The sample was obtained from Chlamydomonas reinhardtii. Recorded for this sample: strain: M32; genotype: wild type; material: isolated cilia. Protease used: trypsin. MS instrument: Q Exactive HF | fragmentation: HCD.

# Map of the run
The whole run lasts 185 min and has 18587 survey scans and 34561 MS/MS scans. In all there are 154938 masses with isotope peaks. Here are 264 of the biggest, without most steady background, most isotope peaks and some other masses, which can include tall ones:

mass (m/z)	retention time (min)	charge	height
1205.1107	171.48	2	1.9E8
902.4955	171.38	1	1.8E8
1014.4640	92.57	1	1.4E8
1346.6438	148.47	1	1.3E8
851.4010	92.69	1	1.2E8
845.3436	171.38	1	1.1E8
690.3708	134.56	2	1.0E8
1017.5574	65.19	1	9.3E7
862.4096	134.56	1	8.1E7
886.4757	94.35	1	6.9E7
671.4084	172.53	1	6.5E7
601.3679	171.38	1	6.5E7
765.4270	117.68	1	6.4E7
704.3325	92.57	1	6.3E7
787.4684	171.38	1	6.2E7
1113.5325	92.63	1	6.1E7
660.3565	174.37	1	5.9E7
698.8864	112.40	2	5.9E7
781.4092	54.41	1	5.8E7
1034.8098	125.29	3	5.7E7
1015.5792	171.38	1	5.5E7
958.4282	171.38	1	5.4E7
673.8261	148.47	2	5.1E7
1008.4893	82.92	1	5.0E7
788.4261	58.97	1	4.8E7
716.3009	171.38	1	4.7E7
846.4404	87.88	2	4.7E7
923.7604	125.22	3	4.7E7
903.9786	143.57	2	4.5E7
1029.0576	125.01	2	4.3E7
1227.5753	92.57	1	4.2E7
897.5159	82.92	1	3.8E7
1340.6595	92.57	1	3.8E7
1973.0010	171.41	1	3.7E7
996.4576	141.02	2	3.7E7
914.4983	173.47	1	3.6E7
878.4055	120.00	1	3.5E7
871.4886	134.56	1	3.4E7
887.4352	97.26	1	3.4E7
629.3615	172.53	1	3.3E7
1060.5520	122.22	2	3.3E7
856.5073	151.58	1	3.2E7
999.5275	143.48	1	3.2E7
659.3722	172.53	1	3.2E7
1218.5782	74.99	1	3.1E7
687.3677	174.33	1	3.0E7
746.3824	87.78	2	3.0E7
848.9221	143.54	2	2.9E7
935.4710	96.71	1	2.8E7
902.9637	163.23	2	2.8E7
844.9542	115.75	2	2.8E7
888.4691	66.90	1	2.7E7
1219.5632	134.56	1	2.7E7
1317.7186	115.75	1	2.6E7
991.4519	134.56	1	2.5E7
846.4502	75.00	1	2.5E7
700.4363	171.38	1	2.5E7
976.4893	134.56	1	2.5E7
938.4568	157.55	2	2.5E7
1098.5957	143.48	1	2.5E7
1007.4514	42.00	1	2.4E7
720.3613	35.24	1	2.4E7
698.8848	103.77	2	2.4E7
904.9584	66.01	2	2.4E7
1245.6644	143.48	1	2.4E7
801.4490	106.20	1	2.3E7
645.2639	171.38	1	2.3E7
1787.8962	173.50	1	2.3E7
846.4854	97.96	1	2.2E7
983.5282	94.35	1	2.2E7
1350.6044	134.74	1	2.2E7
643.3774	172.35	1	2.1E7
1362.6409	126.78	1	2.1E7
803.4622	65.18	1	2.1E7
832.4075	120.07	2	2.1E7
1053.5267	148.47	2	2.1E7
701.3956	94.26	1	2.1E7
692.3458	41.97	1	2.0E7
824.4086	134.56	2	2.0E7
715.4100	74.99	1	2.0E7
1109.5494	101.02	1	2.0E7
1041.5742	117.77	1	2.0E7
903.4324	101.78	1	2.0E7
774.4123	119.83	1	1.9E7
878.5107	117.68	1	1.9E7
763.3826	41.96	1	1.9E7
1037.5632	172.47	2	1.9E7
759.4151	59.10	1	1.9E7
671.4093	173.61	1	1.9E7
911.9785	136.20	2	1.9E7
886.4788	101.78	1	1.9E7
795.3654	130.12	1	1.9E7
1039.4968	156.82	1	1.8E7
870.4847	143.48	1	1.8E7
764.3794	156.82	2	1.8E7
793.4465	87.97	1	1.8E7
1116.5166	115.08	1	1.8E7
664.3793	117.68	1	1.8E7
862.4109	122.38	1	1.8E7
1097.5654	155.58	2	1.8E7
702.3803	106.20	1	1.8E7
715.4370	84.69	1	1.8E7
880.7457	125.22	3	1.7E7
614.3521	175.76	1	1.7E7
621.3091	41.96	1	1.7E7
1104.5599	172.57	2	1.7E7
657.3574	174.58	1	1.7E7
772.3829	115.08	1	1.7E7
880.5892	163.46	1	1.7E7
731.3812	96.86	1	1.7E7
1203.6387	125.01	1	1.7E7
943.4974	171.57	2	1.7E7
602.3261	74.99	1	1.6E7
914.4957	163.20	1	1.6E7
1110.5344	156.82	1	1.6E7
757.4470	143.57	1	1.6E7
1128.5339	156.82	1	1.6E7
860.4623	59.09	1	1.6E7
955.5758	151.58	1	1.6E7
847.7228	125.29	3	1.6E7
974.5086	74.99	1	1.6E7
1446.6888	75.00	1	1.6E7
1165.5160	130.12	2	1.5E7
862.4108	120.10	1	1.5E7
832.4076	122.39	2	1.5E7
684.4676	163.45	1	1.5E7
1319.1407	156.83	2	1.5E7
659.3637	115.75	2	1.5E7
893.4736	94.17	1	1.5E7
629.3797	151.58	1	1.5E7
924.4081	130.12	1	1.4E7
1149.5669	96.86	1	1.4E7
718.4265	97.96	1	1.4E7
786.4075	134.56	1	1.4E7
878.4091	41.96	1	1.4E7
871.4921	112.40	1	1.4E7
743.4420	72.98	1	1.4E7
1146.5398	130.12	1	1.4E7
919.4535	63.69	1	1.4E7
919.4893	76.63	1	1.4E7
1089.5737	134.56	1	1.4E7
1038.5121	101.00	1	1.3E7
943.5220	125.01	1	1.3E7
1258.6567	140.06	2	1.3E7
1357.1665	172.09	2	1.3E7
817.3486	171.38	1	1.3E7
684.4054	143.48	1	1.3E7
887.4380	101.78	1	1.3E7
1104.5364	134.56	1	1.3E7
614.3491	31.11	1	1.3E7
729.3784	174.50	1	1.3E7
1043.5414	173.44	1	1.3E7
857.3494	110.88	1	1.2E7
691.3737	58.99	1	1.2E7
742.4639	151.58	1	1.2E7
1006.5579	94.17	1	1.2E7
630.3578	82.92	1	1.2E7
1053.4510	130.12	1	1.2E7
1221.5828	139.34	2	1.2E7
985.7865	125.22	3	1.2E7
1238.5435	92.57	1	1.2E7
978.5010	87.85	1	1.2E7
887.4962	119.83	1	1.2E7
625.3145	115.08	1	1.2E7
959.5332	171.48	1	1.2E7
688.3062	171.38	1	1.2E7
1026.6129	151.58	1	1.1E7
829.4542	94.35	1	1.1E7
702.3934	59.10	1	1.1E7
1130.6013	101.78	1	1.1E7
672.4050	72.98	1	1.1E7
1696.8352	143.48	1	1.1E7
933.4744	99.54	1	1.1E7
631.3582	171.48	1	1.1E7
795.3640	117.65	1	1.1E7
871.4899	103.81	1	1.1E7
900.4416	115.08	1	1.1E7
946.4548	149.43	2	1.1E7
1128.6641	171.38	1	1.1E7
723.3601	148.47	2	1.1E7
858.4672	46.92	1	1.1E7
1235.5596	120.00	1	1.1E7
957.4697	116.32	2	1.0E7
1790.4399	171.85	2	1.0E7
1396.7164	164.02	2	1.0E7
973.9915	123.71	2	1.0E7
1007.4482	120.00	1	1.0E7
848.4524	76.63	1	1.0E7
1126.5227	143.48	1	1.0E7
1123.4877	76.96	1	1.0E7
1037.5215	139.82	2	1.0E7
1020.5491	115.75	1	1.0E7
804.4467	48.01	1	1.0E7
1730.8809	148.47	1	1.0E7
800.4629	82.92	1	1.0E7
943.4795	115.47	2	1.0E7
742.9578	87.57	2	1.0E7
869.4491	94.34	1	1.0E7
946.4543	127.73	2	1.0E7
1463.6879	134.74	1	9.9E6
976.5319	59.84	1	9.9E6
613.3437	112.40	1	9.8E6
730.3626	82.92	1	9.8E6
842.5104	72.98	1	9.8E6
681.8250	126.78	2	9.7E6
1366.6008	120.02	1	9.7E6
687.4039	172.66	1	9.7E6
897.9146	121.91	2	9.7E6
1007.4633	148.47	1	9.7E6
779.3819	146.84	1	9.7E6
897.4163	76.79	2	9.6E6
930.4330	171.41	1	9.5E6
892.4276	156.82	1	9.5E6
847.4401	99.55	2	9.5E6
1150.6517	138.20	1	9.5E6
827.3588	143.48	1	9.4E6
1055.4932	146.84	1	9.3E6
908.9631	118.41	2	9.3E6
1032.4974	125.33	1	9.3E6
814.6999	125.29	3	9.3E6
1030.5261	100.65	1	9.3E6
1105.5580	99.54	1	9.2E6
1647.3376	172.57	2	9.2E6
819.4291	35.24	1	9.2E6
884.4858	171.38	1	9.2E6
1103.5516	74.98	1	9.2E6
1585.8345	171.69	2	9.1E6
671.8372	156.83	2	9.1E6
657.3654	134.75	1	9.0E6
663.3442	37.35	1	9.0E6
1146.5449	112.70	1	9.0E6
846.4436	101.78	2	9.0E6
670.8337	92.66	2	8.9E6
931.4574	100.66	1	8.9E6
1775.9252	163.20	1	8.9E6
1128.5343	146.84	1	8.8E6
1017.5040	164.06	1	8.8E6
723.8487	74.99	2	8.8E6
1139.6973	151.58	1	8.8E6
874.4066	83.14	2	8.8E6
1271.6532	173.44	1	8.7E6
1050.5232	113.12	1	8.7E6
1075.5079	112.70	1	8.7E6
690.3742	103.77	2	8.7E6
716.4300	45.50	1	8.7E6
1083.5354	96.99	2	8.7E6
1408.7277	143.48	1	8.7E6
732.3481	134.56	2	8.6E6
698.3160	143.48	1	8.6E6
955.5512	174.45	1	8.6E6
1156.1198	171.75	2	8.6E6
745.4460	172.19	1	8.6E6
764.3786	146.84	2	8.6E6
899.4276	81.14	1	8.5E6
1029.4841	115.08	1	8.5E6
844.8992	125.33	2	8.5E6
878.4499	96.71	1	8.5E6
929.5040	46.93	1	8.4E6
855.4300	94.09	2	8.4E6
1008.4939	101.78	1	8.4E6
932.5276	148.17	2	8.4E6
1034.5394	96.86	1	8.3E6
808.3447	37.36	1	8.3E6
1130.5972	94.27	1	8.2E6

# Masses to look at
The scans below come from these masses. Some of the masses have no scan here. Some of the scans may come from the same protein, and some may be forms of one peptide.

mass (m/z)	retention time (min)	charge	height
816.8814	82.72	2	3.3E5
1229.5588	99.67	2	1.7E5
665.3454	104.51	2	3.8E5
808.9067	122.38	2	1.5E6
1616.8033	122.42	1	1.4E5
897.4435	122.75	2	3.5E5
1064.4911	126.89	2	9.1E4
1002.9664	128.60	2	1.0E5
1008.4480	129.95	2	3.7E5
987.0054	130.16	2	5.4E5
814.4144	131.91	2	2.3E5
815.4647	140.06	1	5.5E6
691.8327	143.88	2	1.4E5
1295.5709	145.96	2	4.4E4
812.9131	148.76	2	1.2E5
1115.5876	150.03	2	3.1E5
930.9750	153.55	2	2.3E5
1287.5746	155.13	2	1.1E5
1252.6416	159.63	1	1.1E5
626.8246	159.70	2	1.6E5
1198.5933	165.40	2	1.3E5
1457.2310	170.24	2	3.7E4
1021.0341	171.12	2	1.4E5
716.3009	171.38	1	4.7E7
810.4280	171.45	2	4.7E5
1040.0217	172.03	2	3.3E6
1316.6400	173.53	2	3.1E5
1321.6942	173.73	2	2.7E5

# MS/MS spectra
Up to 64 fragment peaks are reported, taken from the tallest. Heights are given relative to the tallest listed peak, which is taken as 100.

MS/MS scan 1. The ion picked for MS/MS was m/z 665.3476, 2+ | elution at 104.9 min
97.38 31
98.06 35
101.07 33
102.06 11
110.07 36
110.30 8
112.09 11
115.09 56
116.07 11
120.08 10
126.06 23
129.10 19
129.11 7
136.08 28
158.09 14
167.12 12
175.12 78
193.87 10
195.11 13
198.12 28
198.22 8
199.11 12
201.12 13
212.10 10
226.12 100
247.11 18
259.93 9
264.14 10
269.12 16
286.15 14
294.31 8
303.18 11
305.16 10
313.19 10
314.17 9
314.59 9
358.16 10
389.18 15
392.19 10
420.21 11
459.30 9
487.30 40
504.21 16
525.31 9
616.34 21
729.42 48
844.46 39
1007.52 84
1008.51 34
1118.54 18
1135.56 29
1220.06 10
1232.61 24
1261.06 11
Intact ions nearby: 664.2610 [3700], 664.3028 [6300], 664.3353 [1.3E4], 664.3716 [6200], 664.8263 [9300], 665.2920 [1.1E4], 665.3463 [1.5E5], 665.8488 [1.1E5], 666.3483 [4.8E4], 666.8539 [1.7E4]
Fragment ions: 175.12 = y1+, 303.18 = y2+, 487.30 = y4+, 616.34 = y5+, 729.42 = y6+, 844.46 = y7+, 1007.52 = y8+, 1135.56 = y9+, 1232.61 = y10+, 195.11 = b2+, 158.09 = y1-NH3+, 286.15 = y2-NH3+, 1118.54 = y9-NH3+, 305.16 = b3-H2O+, 167.12 = a2+, 198.12 = internal PQ-CO, 226.12 = internal PQ, 313.19 = internal AIQ, 314.17 = internal IEA, 389.18 = internal PQY, 504.21 = internal PQYD, 101.07 = imm(Q), 102.06 = imm(E), 112.09 = imm(R-NH3), 129.11 = imm(R), 136.08 = imm(Y)
Candidate: PPQYDIEAIQR
Chance of being right: 0.99
Close rivals: none

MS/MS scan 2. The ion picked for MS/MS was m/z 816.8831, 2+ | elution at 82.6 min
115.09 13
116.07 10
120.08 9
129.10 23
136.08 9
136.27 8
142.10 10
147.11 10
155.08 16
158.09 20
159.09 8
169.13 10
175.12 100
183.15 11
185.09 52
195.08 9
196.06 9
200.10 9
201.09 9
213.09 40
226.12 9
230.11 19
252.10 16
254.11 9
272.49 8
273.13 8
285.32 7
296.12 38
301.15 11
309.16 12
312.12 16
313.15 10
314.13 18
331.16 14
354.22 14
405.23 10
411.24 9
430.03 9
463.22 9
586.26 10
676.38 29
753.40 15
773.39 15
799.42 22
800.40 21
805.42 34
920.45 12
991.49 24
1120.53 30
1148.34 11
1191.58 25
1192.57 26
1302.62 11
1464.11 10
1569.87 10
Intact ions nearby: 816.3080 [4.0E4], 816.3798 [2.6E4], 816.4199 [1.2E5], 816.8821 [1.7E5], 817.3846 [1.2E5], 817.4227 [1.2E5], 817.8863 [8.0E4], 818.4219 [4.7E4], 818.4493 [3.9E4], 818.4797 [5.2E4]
Fragment ions: 175.12 = y1+, 405.23 = y3+, 676.38 = y6+, 805.42 = y7+, 920.45 = y8+, 991.49 = y9+, 1120.53 = y10+, 1191.58 = y11+, 213.09 = b2+, 314.13 = b3+, 158.09 = y1-NH3+, 195.08 = b2-H2O+, 296.12 = b3-H2O+, 185.09 = a2+, 200.10 = internal QA, 201.09 = internal AE, 230.11 = internal TQ, 301.15 = internal TQA
Candidate: DPTQAEADEGTIMVR
Chance of being right: 0.99
Close rivals: none

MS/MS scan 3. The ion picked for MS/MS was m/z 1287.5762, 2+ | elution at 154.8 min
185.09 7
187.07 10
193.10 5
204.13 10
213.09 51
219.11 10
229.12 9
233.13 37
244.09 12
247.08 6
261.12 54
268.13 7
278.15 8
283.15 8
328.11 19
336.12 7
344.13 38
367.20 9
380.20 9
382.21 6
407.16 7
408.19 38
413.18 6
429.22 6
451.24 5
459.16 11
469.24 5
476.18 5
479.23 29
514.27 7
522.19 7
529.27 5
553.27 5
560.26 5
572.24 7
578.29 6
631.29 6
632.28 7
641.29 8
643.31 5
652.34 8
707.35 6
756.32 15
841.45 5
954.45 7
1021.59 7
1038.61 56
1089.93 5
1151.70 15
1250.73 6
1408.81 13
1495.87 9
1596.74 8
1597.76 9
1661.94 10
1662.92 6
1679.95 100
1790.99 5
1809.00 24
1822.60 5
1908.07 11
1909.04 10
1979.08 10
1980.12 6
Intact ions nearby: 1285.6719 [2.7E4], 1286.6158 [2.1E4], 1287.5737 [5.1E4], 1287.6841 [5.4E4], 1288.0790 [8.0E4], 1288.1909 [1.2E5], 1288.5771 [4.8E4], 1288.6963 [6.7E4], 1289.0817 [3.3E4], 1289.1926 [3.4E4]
Fragment ions: 204.13 = y2+, 367.20 = y3+, 514.27 = y4+, 643.31 = y5+, 841.45 = y7+, 1596.74 = y15+, 187.07 = b2+, 244.09 = b3+, 407.16 = b4+, 522.19 = b5+
Candidate: DAGYDPDMIPGINSGDDVVEFYGK
Chance of being right: 0.90
Close rivals: none

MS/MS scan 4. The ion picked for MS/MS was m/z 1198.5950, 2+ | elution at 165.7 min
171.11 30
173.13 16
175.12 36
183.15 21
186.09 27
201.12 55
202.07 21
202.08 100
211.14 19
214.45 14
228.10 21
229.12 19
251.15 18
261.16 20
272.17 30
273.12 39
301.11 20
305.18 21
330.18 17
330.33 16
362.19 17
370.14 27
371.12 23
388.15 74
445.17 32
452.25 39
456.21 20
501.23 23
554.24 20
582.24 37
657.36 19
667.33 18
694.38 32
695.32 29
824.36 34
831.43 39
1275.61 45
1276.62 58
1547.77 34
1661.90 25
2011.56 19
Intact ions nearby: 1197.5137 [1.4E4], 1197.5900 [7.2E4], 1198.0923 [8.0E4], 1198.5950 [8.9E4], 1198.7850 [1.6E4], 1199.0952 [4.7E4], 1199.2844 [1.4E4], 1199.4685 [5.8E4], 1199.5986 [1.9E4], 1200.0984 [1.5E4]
Fragment ions: 305.18 = y3+, 452.25 = y4+, 694.38 = y6+, 831.43 = y7+, 1275.61 = y11+, 202.08 = b2+, 273.12 = b3+, 388.15 = b4+, 501.23 = b5+, 370.14 = b4-H2O+, 371.12 = b4-NH3+, 301.11 = internal NAD, 445.17 = internal PSME, 582.24 = internal PSMEH, 695.32 = internal PSMEHL, 1276.62 = y11+ 13C
Candidate: SNADLFSIGTLPSMEHLEFGTK at M+2
Chance of being right: 0.90
Close rivals: none

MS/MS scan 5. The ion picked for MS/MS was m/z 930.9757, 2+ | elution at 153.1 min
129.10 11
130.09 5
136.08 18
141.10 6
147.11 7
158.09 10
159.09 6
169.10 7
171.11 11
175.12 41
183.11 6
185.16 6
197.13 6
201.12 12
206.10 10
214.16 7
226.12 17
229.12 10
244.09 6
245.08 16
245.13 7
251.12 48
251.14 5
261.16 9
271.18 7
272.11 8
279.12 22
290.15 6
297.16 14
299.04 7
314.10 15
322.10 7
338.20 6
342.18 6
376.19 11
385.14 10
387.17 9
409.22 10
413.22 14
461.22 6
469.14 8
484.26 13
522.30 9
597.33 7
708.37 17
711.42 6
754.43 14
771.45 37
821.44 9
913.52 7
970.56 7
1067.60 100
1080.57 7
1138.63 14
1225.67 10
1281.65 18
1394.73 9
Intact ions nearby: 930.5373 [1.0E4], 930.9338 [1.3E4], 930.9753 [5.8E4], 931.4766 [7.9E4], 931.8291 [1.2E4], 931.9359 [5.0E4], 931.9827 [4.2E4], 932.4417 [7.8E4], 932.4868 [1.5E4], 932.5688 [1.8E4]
Fragment ions: 175.12 = y1+, 771.45 = y7+, 913.52 = y9+, 970.56 = y10+, 1067.60 = y11+, 1138.63 = y12+, 1225.67 = y13+, 279.12 = b2+, 158.09 = y1-NH3+, 271.18 = y2-NH3+, 754.43 = y7-NH3+, 251.12 = a2+, 141.10 = internal AP-CO, 169.10 = internal AP, 201.12 = internal LD-CO, 226.12 = internal APG, 229.12 = internal LD, 245.08 = internal DE, 261.16 = internal FL, 290.15 = internal FAA, 297.16 = internal APGA, 342.18 = internal PPF, 376.19 = internal FLD, 413.22 = internal APPF
Candidate: MFLDESAPGAAPPFAALR
Chance of being right: 0.90
Close rivals: none

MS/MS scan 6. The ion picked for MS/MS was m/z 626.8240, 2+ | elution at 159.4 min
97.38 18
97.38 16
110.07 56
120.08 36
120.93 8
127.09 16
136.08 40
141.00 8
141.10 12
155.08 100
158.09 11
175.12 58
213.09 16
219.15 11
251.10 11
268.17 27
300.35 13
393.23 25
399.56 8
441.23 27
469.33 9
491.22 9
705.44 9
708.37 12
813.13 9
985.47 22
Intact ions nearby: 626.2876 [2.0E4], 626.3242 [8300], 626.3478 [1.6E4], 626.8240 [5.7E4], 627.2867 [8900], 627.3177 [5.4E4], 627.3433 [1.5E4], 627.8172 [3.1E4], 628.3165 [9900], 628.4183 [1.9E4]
Fragment ions: 175.12 = y1+, 393.23 = y3+, 708.37 = y6+, 985.47 = y8+, 155.08 = b2+, 268.17 = b3+, 158.09 = y1-NH3+, 127.09 = a2+, 120.08 = imm(F), 136.08 = imm(Y)
Candidate: PGLYNSLDAFR
Chance of being right: 0.99
Close rivals: none

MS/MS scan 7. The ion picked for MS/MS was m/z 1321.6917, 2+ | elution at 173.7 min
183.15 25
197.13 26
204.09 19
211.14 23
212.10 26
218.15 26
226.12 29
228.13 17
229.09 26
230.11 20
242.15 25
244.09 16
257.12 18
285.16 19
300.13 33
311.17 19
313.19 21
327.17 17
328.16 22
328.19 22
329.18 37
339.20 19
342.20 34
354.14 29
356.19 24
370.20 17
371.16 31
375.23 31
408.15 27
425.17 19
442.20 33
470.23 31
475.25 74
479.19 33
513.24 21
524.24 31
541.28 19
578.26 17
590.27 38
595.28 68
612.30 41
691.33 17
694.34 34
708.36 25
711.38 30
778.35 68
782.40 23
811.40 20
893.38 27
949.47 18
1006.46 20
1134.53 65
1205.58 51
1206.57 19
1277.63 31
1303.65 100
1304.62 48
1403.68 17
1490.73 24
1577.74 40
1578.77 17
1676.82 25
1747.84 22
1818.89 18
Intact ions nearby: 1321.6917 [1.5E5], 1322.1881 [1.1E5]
Fragment ions: 218.15 = y2+, 475.25 = y5+, 590.27 = y6+, 691.33 = y7+, 778.35 = y8+, 893.38 = y9+, 1006.46 = y10+, 1134.53 = y12+, 1205.58 = y13+, 1304.62 = y14+, 1403.68 = y15+, 1490.73 = y16+, 1577.74 = y17+, 1676.82 = y18+, 1747.84 = y19+, 1818.89 = y20+, 285.16 = b3+, 470.23 = b5+, 541.28 = b6+, 612.30 = b7+, 711.38 = b8+, 329.18 = y3-H2O+, 524.24 = b6-NH3+, 595.28 = b7-NH3+, 694.34 = b8-NH3+, 228.13 = internal VAG, 229.09 = internal NN, 242.15 = internal AAV, 244.09 = internal DGA, 257.12 = internal NAA, 300.13 = internal ANN, 313.19 = internal AAAV, 328.16 = internal NAAA, 371.16 = internal ANNA
Candidate: VANNAAAVLAAVSSVVAGALDSTDGAEAK
Chance of being right: 0.99
Close rivals: none

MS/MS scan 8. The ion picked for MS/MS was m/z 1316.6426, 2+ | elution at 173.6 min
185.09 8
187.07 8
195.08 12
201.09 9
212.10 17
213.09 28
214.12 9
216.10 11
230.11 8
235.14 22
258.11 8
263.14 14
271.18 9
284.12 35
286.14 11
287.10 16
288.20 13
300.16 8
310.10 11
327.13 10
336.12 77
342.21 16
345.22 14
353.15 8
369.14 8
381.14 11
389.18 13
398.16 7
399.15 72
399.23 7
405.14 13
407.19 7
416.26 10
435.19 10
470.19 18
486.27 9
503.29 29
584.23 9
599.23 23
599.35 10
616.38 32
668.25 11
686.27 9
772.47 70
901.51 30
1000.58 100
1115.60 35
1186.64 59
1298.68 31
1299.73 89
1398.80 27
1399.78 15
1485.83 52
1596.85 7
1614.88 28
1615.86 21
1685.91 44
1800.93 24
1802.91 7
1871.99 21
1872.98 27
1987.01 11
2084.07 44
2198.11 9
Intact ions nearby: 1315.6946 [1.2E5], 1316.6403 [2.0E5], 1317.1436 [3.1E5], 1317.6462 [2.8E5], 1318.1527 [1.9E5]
Fragment ions: 288.20 = y2+, 416.26 = y3+, 503.29 = y4+, 616.38 = y5+, 772.47 = y7+, 901.51 = y8+, 1000.58 = y9+, 1115.60 = y10+, 1186.64 = y11+, 1299.73 = y12+, 1398.80 = y13+, 1485.83 = y14+, 1614.88 = y15+, 1685.91 = y16+, 1800.93 = y17+, 1871.99 = y18+, 1987.01 = y19+, 2084.07 = y20+, 2198.11 = y21+, 336.12 = b3+, 435.19 = b4+, 271.18 = y2-NH3+, 399.23 = y3-NH3+, 486.27 = y4-NH3+, 599.35 = y5-NH3+, 1596.85 = y15-H2O+, 407.19 = a4+, 185.09 = internal PD-CO, 187.07 = internal DA, 201.09 = internal AE, 212.10 = internal NP, 213.09 = internal PD, 214.12 = internal VN, 216.10 = internal SQ, 235.14 = internal YV-CO, 258.11 = internal ADA, 263.14 = internal YV, 284.12 = internal PDA, 286.14 = internal ADV, 300.16 = internal LAD, 327.13 = internal NPD, 398.16 = internal NPDA, 399.15 = internal PDAD, 470.19 = internal PDADA, 599.23 = internal PDADAE, 1872.98 = y18+ 13C
Candidate: GDYVNPDADAESVLADVEGVLSQLR
Chance of being right: 0.99
Close rivals: none

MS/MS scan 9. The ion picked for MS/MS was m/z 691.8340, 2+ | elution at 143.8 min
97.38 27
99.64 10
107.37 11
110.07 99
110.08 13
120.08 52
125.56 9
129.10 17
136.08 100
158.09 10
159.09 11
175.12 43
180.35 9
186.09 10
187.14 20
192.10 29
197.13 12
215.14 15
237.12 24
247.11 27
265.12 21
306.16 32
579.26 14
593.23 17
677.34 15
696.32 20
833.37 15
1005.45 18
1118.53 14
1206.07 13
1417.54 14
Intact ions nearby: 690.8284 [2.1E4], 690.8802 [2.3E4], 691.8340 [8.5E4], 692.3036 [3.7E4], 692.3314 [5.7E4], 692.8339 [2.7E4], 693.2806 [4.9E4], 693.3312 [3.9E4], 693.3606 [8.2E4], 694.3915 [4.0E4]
Fragment ions: 175.12 = y1+, 306.16 = y2+, 696.32 = y5+, 833.37 = y6+, 1005.45 = y8+, 1118.53 = y9+, 265.12 = b2+, 158.09 = y1-NH3+, 247.11 = b2-H2O+, 237.12 = a2+, 187.14 = internal TL-CO, 197.13 = internal TL-H2O, 215.14 = internal TL, 110.07 = imm(H), 120.08 = imm(F), 136.08 = imm(Y)
Candidate: YTLTAHFNEMR
Chance of being right: 0.99
Close rivals: none

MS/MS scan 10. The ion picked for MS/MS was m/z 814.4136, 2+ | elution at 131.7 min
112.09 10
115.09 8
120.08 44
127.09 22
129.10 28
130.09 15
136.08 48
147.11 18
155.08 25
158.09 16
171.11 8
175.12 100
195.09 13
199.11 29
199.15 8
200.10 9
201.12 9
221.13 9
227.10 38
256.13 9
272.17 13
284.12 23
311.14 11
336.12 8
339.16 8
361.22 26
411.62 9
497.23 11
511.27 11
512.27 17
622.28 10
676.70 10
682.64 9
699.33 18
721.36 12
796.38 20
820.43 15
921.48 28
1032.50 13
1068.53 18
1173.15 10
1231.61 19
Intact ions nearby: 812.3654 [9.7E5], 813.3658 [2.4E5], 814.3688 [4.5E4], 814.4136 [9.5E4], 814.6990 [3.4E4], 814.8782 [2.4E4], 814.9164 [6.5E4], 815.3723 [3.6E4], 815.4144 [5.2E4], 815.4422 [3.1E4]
Fragment ions: 175.12 = y1+, 721.36 = y7+, 820.43 = y8+, 921.48 = y9+, 1068.53 = y10+, 1231.61 = y11+, 171.11 = b2+, 158.09 = y1-NH3+, 284.12 = internal GPE, 112.09 = imm(R-NH3), 120.08 = imm(F), 136.08 = imm(Y)
Candidate: IGPEYFTVSATGVMR
Chance of being right: 0.99
Close rivals: none

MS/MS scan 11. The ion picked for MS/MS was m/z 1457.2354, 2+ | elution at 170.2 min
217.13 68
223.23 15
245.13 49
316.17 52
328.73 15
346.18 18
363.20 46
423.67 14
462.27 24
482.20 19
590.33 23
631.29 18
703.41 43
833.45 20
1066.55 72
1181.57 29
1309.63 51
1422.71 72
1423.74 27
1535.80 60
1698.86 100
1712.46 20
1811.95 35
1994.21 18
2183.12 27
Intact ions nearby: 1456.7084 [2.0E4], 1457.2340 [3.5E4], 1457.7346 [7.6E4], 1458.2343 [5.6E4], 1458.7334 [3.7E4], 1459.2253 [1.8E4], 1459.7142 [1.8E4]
Fragment ions: 363.20 = y3+, 462.27 = y4+, 590.33 = y5+, 703.41 = y6+, 1066.55 = y9+, 1181.57 = y10+, 1309.63 = y11+, 1422.71 = y12+, 1535.80 = y13+, 1698.86 = y14+, 1811.95 = y15+, 346.18 = y3-NH3+, 217.13 = internal PF-CO, 245.13 = internal PF, 316.17 = internal PFA
Candidate: NTPFASNNQQLYLLQDYAELQVSTR
Chance of being right: 0.90
Close rivals: none

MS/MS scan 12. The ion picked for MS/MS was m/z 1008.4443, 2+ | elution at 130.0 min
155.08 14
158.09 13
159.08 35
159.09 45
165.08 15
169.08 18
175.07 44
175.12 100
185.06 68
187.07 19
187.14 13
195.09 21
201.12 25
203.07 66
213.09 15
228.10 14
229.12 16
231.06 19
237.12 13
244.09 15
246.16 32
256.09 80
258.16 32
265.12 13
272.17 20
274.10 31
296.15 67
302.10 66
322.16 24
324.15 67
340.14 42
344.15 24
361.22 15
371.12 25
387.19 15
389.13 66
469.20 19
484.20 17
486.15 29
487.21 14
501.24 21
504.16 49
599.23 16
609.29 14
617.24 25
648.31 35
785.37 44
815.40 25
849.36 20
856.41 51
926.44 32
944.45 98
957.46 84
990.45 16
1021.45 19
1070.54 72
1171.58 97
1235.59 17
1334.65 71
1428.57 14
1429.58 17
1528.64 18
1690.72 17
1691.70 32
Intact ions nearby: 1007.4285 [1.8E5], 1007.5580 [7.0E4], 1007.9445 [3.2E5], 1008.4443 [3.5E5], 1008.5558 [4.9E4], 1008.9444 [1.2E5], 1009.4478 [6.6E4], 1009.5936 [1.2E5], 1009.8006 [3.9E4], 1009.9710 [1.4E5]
Fragment ions: 175.12 = y1+, 322.16 = y2+, 1021.45 = y8+, 1235.59 = y10+, 203.07 = b2+, 274.10 = b3+, 389.13 = b4+, 504.16 = b5+, 617.24 = b6+, 158.09 = y1-NH3+, 258.16 = y2-CH4SO+, 501.24 = y4-CH4SO+, 648.31 = y5-CH4SO+, 785.37 = y6-CH4SO+, 856.41 = y7-CH4SO+, 957.46 = y8-CH4SO+, 1070.54 = y9-CH4SO+, 1171.58 = y10-CH4SO+, 609.29 = y10-H2O++, 1334.65 = y11-CH4SO+, 185.06 = b2-H2O+, 256.09 = b3-H2O+, 371.12 = b4-H2O+, 486.15 = b5-H2O+, 599.23 = b6-H2O+, 175.07 = a2+, 302.10 = internal ADD, 344.15 = internal DDL
Candidate: DSADDLYTLTAHFNEM(ox)R at M+1
Chance of being right: 0.99
Close rivals: none

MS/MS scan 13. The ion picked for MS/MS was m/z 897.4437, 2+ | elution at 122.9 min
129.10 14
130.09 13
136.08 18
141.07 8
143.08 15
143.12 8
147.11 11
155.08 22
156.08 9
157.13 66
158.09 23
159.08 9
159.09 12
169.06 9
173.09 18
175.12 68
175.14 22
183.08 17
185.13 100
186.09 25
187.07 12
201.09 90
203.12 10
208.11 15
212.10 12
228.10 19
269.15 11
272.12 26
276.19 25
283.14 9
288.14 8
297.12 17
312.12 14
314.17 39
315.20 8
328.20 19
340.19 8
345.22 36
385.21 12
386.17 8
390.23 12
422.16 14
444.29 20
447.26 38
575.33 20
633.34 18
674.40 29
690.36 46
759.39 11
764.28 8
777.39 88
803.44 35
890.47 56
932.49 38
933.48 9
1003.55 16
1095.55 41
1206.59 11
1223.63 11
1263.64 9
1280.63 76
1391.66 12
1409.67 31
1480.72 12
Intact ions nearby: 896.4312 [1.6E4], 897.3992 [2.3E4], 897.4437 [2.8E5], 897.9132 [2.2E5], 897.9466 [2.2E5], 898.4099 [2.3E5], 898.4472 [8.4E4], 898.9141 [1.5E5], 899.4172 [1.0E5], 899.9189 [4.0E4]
Fragment ions: 175.12 = y1+, 345.22 = y3+, 444.29 = y4+, 575.33 = y5+, 674.40 = y6+, 803.44 = y7+, 932.49 = y8+, 1095.55 = y9+, 1280.63 = y11+, 1409.67 = y12+, 1480.72 = y13+, 185.13 = b2+, 314.17 = b3+, 385.21 = b4+, 158.09 = y1-NH3+, 328.20 = y3-NH3+, 1206.59 = y10-NH3+, 1391.66 = y12-H2O+, 157.13 = a2+, 159.08 = internal EG-CO, 169.06 = internal EG-H2O, 173.09 = internal AE-CO, 183.08 = internal AE-H2O, 186.09 = internal GQ, 187.07 = internal EG, 201.09 = internal AE, 272.12 = internal AEA, 288.14 = internal MVG, 386.17 = internal AEGQ, 422.16 = internal YEE, 136.08 = imm(Y)
Candidate: LAEAEGQYEEVMVGLR
Chance of being right: 0.99
Close rivals: none

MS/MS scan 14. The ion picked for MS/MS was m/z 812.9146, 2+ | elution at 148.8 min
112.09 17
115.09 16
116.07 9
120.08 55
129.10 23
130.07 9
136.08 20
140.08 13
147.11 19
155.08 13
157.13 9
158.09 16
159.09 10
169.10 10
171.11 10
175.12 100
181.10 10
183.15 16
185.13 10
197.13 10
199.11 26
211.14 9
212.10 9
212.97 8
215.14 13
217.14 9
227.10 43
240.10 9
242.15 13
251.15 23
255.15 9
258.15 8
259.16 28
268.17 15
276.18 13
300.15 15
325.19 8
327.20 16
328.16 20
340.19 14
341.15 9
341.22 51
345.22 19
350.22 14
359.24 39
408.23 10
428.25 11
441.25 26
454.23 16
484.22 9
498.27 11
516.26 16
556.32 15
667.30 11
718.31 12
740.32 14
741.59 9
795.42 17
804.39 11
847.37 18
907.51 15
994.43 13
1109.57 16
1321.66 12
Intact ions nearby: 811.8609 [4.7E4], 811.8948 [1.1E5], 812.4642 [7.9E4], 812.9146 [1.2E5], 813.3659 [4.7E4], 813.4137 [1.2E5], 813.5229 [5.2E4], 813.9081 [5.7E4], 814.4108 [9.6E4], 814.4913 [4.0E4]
Fragment ions: 175.12 = y1+, 907.51 = y7+, 1109.57 = y9+, 1321.66 = y11+, 516.26 = b4+, 718.31 = b6+, 847.37 = b7+, 994.43 = b8+, 158.09 = y1-NH3+, 276.18 = a2+, 804.39 = precursor-NH3++, 112.09 = imm(R-NH3), 120.08 = imm(F)
Candidate: RFPDSDEFVLMLR
Chance of being right: 0.85
Close rivals: none

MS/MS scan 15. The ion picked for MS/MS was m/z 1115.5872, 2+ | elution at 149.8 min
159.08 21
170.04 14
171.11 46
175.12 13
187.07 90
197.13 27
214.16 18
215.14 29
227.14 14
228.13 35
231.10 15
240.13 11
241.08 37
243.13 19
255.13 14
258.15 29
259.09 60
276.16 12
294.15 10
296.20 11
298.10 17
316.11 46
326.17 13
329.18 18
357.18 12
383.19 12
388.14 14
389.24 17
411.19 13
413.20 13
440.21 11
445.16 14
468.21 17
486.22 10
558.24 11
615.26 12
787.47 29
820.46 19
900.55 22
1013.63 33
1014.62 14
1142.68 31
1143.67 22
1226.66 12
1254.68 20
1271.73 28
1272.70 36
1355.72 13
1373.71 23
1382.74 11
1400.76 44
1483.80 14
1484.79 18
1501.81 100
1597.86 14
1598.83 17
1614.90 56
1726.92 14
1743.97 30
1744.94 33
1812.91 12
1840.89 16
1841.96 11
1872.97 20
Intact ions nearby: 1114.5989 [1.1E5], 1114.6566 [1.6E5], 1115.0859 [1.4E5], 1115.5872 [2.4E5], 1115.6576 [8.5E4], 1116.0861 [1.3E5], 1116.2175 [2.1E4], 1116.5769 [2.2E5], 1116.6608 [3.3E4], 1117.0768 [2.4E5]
Fragment ions: 276.16 = y2+, 389.24 = y3+, 787.47 = y6+, 900.55 = y7+, 1013.63 = y8+, 1142.68 = y9+, 1271.73 = y10+, 1400.76 = y11+, 1501.81 = y12+, 1614.90 = y13+, 1743.97 = y14+, 1872.97 = y15+, 171.11 = b2+, 228.13 = b3+, 357.18 = b4+, 486.22 = b5+, 615.26 = b6+, 1840.89 = b16+, 258.15 = y2-H2O+, 1254.68 = y10-NH3+, 1382.74 = y11-H2O+, 1483.80 = y12-H2O+, 1484.79 = y12-NH3+, 1597.86 = y13-NH3+, 1726.92 = y14-NH3+, 468.21 = b5-H2O+, 329.18 = a4+, 159.08 = internal GE-CO, 187.07 = internal GE, 197.13 = internal LT-H2O, 215.14 = internal LT, 231.10 = internal TE, 241.08 = internal EE-H2O, 243.13 = internal EL, 259.09 = internal EE, 298.10 = internal GEE-H2O, 316.11 = internal GEE, 388.14 = internal EEE, 445.16 = internal GEEE
Candidate: GLGEEELTEEELLRLELEK at M+1
Chance of being right: 0.99
Close rivals: none

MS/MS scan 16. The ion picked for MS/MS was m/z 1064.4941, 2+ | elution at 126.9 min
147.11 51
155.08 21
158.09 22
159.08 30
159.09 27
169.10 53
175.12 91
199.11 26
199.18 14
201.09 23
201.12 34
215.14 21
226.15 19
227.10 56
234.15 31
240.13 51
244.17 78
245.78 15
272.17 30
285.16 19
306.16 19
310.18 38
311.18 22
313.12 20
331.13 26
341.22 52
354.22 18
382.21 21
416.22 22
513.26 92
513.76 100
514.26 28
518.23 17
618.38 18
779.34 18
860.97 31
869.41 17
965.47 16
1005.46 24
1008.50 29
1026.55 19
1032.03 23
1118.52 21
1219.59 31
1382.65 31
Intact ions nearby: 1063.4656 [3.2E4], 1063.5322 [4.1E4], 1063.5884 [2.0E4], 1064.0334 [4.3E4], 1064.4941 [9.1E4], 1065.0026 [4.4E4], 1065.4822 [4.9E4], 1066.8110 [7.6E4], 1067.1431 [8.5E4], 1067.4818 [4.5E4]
Fragment ions: 175.12 = y1+, 306.16 = y2+, 1005.46 = y8+, 1219.59 = y10+, 1382.65 = y11+, 158.09 = y1-NH3+, 227.10 = b2-NH3+
Candidate: KDSADDLYTLTAHFNEMR at M+1
Chance of being right: 0.80
Close rivals: none

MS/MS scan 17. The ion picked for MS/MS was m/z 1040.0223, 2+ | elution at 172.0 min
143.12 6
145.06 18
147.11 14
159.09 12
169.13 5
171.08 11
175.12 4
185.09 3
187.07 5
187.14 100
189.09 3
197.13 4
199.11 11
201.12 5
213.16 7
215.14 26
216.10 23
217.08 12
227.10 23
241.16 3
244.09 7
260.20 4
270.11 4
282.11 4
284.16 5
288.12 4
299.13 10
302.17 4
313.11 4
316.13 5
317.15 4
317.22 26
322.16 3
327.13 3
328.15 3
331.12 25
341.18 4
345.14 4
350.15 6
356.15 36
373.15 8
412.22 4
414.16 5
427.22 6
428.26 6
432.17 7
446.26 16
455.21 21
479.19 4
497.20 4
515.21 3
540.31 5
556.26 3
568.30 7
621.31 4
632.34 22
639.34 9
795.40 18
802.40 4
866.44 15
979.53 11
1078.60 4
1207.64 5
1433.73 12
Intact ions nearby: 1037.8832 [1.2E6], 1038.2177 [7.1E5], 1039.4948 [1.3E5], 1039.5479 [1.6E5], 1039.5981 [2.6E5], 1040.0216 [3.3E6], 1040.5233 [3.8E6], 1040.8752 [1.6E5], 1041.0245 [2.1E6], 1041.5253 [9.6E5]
Fragment ions: 147.11 = y1+, 260.20 = y2+, 317.22 = y3+, 446.26 = y4+, 632.34 = y5+, 795.40 = y6+, 866.44 = y7+, 979.53 = y8+, 1078.60 = y9+, 1207.64 = y10+, 1433.73 = y12+, 215.14 = b2+, 302.17 = b3+, 428.26 = y4-H2O+, 197.13 = b2-H2O+, 284.16 = b3-H2O+, 341.18 = b4-H2O+, 412.22 = b5-H2O+, 187.14 = a2+, 145.06 = internal SG, 187.07 = internal AD, 189.09 = internal DT-CO, 199.11 = internal TP, 201.12 = internal IS, 213.16 = internal VL, 216.10 = internal SGA, 217.08 = internal DT, 227.10 = internal PE, 244.09 = internal GAD, 270.11 = internal ADT-H2O, 288.12 = internal ADT, 316.13 = internal WE, 322.16 = internal YW-CO, 328.15 = internal TPE, 331.12 = internal SGAD, 345.14 = internal GADT, 350.15 = internal YW, 356.15 = internal PEE, 373.15 = internal WEG, 455.21 = internal PEEV, 479.19 = internal YWE, 568.30 = internal PEEVL, 639.34 = internal PEEVLA, 159.09 = imm(W)
Candidate: TISGADTPEEVLAYWEGLK
Chance of being right: 0.99
Close rivals: none

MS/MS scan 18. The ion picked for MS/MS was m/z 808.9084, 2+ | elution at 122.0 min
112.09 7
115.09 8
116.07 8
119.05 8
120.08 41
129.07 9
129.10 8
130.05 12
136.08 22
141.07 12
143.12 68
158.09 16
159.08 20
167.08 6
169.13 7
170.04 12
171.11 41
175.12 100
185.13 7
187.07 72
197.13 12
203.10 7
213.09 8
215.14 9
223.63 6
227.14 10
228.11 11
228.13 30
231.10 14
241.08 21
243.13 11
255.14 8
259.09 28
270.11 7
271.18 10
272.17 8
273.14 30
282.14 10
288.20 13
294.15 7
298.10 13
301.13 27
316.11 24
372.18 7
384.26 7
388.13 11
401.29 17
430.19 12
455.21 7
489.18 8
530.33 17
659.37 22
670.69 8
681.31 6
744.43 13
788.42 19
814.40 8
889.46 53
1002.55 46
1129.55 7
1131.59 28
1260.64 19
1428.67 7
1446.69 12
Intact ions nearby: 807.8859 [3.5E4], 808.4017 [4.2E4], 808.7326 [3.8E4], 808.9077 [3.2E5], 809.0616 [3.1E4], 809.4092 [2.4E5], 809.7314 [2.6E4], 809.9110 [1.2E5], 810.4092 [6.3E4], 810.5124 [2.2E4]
Fragment ions: 175.12 = y1+, 288.20 = y2+, 401.29 = y3+, 530.33 = y4+, 659.37 = y5+, 788.42 = y6+, 889.46 = y7+, 1002.55 = y8+, 1131.59 = y9+, 1260.64 = y10+, 1446.69 = y12+, 171.11 = b2+, 228.13 = b3+, 158.09 = y1-NH3+, 271.18 = y2-NH3+, 384.26 = y3-NH3+, 1428.67 = y12-H2O+, 143.12 = a2+, 159.08 = internal GE-CO, 187.07 = internal GE, 197.13 = internal LT-H2O, 203.10 = internal TE-CO, 213.09 = internal TE-H2O, 215.14 = internal LT, 231.10 = internal TE, 241.08 = internal EE-H2O, 243.13 = internal EL, 259.09 = internal EE, 298.10 = internal GEE-H2O, 316.11 = internal GEE, 372.18 = internal EEL, 388.13 = internal EEE, 489.18 = internal TEEE, 112.09 = imm(R-NH3)
Candidate: GLGEEELTEEELLR
Chance of being right: 0.99
Close rivals: none

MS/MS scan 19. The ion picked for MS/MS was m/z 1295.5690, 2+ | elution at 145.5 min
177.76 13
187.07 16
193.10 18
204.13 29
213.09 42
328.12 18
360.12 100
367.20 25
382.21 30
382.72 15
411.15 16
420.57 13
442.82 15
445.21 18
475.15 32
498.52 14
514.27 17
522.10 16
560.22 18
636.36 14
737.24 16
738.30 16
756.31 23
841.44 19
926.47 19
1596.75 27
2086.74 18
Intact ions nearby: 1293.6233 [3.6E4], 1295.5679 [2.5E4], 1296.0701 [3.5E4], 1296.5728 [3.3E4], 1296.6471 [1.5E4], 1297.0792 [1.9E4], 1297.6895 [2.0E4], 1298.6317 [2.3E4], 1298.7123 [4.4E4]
Compared with scan 3, this peptide measures about 15.99 Da heavier. Recurring here: that scan's b2+, y2+, y3+, y4+, y7+ and y15+.
Fragment ions: 204.13 = y2+, 367.20 = y3+, 514.27 = y4+, 841.44 = y7+, 1596.75 = y15+, 187.07 = b2+, 360.12 = internal PDM(ox), 382.21 = internal PGIN, 475.15 = internal DPDM(ox)
Candidate: DAGYDPDM(ox)IPGINSGDDVVEFYGK
Chance of being right: 0.90
Close rivals: none

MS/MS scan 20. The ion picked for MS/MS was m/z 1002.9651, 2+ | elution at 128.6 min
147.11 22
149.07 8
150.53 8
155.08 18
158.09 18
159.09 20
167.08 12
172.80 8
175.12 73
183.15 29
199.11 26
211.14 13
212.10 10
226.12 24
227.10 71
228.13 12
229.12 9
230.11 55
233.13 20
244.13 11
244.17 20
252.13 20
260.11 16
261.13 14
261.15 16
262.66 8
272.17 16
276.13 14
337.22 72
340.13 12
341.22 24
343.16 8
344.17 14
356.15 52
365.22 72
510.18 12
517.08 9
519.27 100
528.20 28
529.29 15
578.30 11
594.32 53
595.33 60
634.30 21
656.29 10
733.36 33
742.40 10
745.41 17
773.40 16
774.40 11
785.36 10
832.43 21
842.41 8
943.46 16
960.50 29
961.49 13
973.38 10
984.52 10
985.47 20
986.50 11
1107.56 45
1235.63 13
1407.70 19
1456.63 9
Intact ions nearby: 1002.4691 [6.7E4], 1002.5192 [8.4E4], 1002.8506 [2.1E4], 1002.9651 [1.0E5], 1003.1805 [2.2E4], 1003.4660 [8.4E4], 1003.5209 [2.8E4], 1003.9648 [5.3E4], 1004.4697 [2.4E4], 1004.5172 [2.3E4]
Fragment ions: 175.12 = y1+, 519.27 = y4+, 634.30 = y5+, 733.36 = y6+, 832.43 = y7+, 960.50 = y8+, 1107.56 = y9+, 1407.70 = y12+, 340.13 = b3+, 158.09 = y1-NH3+, 344.17 = y2-NH3+, 943.46 = y8-NH3+, 356.15 = internal PEE, 528.20 = internal PEEGD, 656.29 = internal PEEGDK, 159.09 = imm(W)
Candidate: (pyro)-QMPEEGDKFQVVDASWR
Chance of being right: 0.99
Close rivals: none

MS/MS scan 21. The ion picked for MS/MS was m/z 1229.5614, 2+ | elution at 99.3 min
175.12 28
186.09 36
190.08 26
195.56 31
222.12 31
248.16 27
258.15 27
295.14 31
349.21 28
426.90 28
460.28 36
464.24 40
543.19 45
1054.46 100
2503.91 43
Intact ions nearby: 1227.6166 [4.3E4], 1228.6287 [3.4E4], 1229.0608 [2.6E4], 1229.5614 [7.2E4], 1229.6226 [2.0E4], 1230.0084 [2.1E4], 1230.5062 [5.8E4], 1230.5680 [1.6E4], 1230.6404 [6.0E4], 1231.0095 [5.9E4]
Fragment ions: 248.16 = y2+, 349.21 = y3+, 464.24 = y4+, 1054.46 = y10+, 258.15 = internal AVS
Candidate: AAVSDGFGAEAQEVAPGASYDDTTK at M+1
Chance of being right: 0.60
Close rivals: none

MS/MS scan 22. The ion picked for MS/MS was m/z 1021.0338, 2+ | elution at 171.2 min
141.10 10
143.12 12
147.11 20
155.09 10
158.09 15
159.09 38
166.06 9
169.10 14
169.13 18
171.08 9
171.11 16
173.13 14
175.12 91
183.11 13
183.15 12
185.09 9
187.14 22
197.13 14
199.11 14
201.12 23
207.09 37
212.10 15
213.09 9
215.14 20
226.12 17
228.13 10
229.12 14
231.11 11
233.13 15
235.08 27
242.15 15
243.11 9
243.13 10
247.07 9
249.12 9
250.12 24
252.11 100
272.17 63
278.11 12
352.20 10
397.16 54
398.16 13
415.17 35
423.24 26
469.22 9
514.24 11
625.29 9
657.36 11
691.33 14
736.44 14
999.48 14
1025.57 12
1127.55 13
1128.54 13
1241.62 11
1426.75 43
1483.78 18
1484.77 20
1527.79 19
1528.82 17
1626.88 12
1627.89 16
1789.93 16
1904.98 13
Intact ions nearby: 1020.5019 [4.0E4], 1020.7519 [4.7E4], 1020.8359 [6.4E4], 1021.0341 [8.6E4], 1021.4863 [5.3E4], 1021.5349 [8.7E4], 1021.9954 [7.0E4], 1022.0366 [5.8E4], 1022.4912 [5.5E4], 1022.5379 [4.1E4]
Fragment ions: 175.12 = y1+, 423.24 = y3+, 736.44 = y6+, 1426.75 = y12+, 1527.79 = y13+, 1626.88 = y14+, 1789.93 = y15+, 252.11 = b2+, 415.17 = b3+, 514.24 = b4+, 158.09 = y1-NH3+, 235.08 = b2-NH3+, 397.16 = b3-H2O+, 691.33 = internal PTSYLE, 1627.89 = y14+ 13C
Candidate: HNYVTPTSYLELISTFR
Chance of being right: 0.90
Close rivals: none

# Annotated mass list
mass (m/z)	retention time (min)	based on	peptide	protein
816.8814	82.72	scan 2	DPTQAEADEGTIMVR	AAA+ ATPase domain-containing protein (A0A2K3CUR8)
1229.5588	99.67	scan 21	AAVSDGFGAEAQEVAPGASYDDTTK at M+1 (uncertain)	AAA+ ATPase domain-containing protein (A0A2K3CUR8), if the peptide is right
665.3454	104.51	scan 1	PPQYDIEAIQR	AAA+ ATPase domain-containing protein (A0A2K3CUR8)
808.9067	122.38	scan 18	GLGEEELTEEELLR	Uncharacterized protein (A8IPZ5)
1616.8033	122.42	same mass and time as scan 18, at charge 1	GLGEEELTEEELLR	Uncharacterized protein (A8IPZ5)
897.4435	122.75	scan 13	LAEAEGQYEEVMVGLR	AAA+ ATPase domain-containing protein (A0A2K3CUR8)
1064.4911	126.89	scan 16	KDSADDLYTLTAHFNEMR at M+1 (uncertain)	Uncharacterized protein (A8IPZ5), if the peptide is right
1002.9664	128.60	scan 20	(pyro)-QMPEEGDKFQVVDASWR	AAA+ ATPase domain-containing protein (A0A2K3CUR8)
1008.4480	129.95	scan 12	DSADDLYTLTAHFNEM(ox)R at M+1	Uncharacterized protein (A8IPZ5)
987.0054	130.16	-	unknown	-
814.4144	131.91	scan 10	IGPEYFTVSATGVMR	AAA+ ATPase domain-containing protein (A0A2K3CUR8)
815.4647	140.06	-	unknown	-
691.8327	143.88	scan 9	YTLTAHFNEMR	Uncharacterized protein (A8IPZ5)
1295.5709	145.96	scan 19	DAGYDPDM(ox)IPGINSGDDVVEFYGK	AAA+ ATPase domain-containing protein (A0A2K3CUR8)
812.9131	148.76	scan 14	RFPDSDEFVLMLR	AAA+ ATPase domain-containing protein (A0A2K3CUR8)
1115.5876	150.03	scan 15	GLGEEELTEEELLRLELEK at M+1	Uncharacterized protein (A8IPZ5)
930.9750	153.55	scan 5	MFLDESAPGAAPPFAALR	AAA+ ATPase domain-containing protein (A0A2K3CUR8)
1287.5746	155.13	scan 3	DAGYDPDMIPGINSGDDVVEFYGK	AAA+ ATPase domain-containing protein (A0A2K3CUR8)
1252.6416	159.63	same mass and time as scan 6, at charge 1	PGLYNSLDAFR	AAA+ ATPase domain-containing protein (A0A2K3CUR8)
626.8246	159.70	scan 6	PGLYNSLDAFR	AAA+ ATPase domain-containing protein (A0A2K3CUR8)
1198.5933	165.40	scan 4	SNADLFSIGTLPSMEHLEFGTK at M+2	AAA+ ATPase domain-containing protein (A0A2K3CUR8)
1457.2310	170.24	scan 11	NTPFASNNQQLYLLQDYAELQVSTR	AAA+ ATPase domain-containing protein (A0A2K3CUR8)
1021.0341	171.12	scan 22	HNYVTPTSYLELISTFR	AAA+ ATPase domain-containing protein (A0A2K3CUR8)
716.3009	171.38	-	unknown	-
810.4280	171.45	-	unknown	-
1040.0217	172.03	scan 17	TISGADTPEEVLAYWEGLK	Uncharacterized protein (A8IPZ5)
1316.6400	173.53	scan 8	GDYVNPDADAESVLADVEGVLSQLR	AAA+ ATPase domain-containing protein (A0A2K3CUR8)
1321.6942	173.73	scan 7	VANNAAAVLAAVSSVVAGALDSTDGAEAK	AAA+ ATPase domain-containing protein (A0A2K3CUR8)

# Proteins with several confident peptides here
- Scans 1, 2, 3, 4, 5, 6, 7, 8, 10, 11, 13, 14, 19, 20 and 22: 14 peptides of AAA+ ATPase domain-containing protein (CHLRE_16g685450v5, A0A2K3CUR8). These scans cover residues 56-77, 149-172, 206-220, 306-330, 770-794, 1074-1090, 1354-1368, 1604-1616, 1939-1967, 2728-2744, 2989-3004, 3543-3553, 3793-3810 and 3944-3954 of its 4209 residues. Scan 21 may belong here too.
- Scans 9, 12, 15, 17 and 18: 5 peptides of Uncharacterized protein (CHLRE_17g703850v5, A8IPZ5). These scans cover residues 76-94, 229-245 and 345-363 of its 749 residues. Scan 16 may belong here too.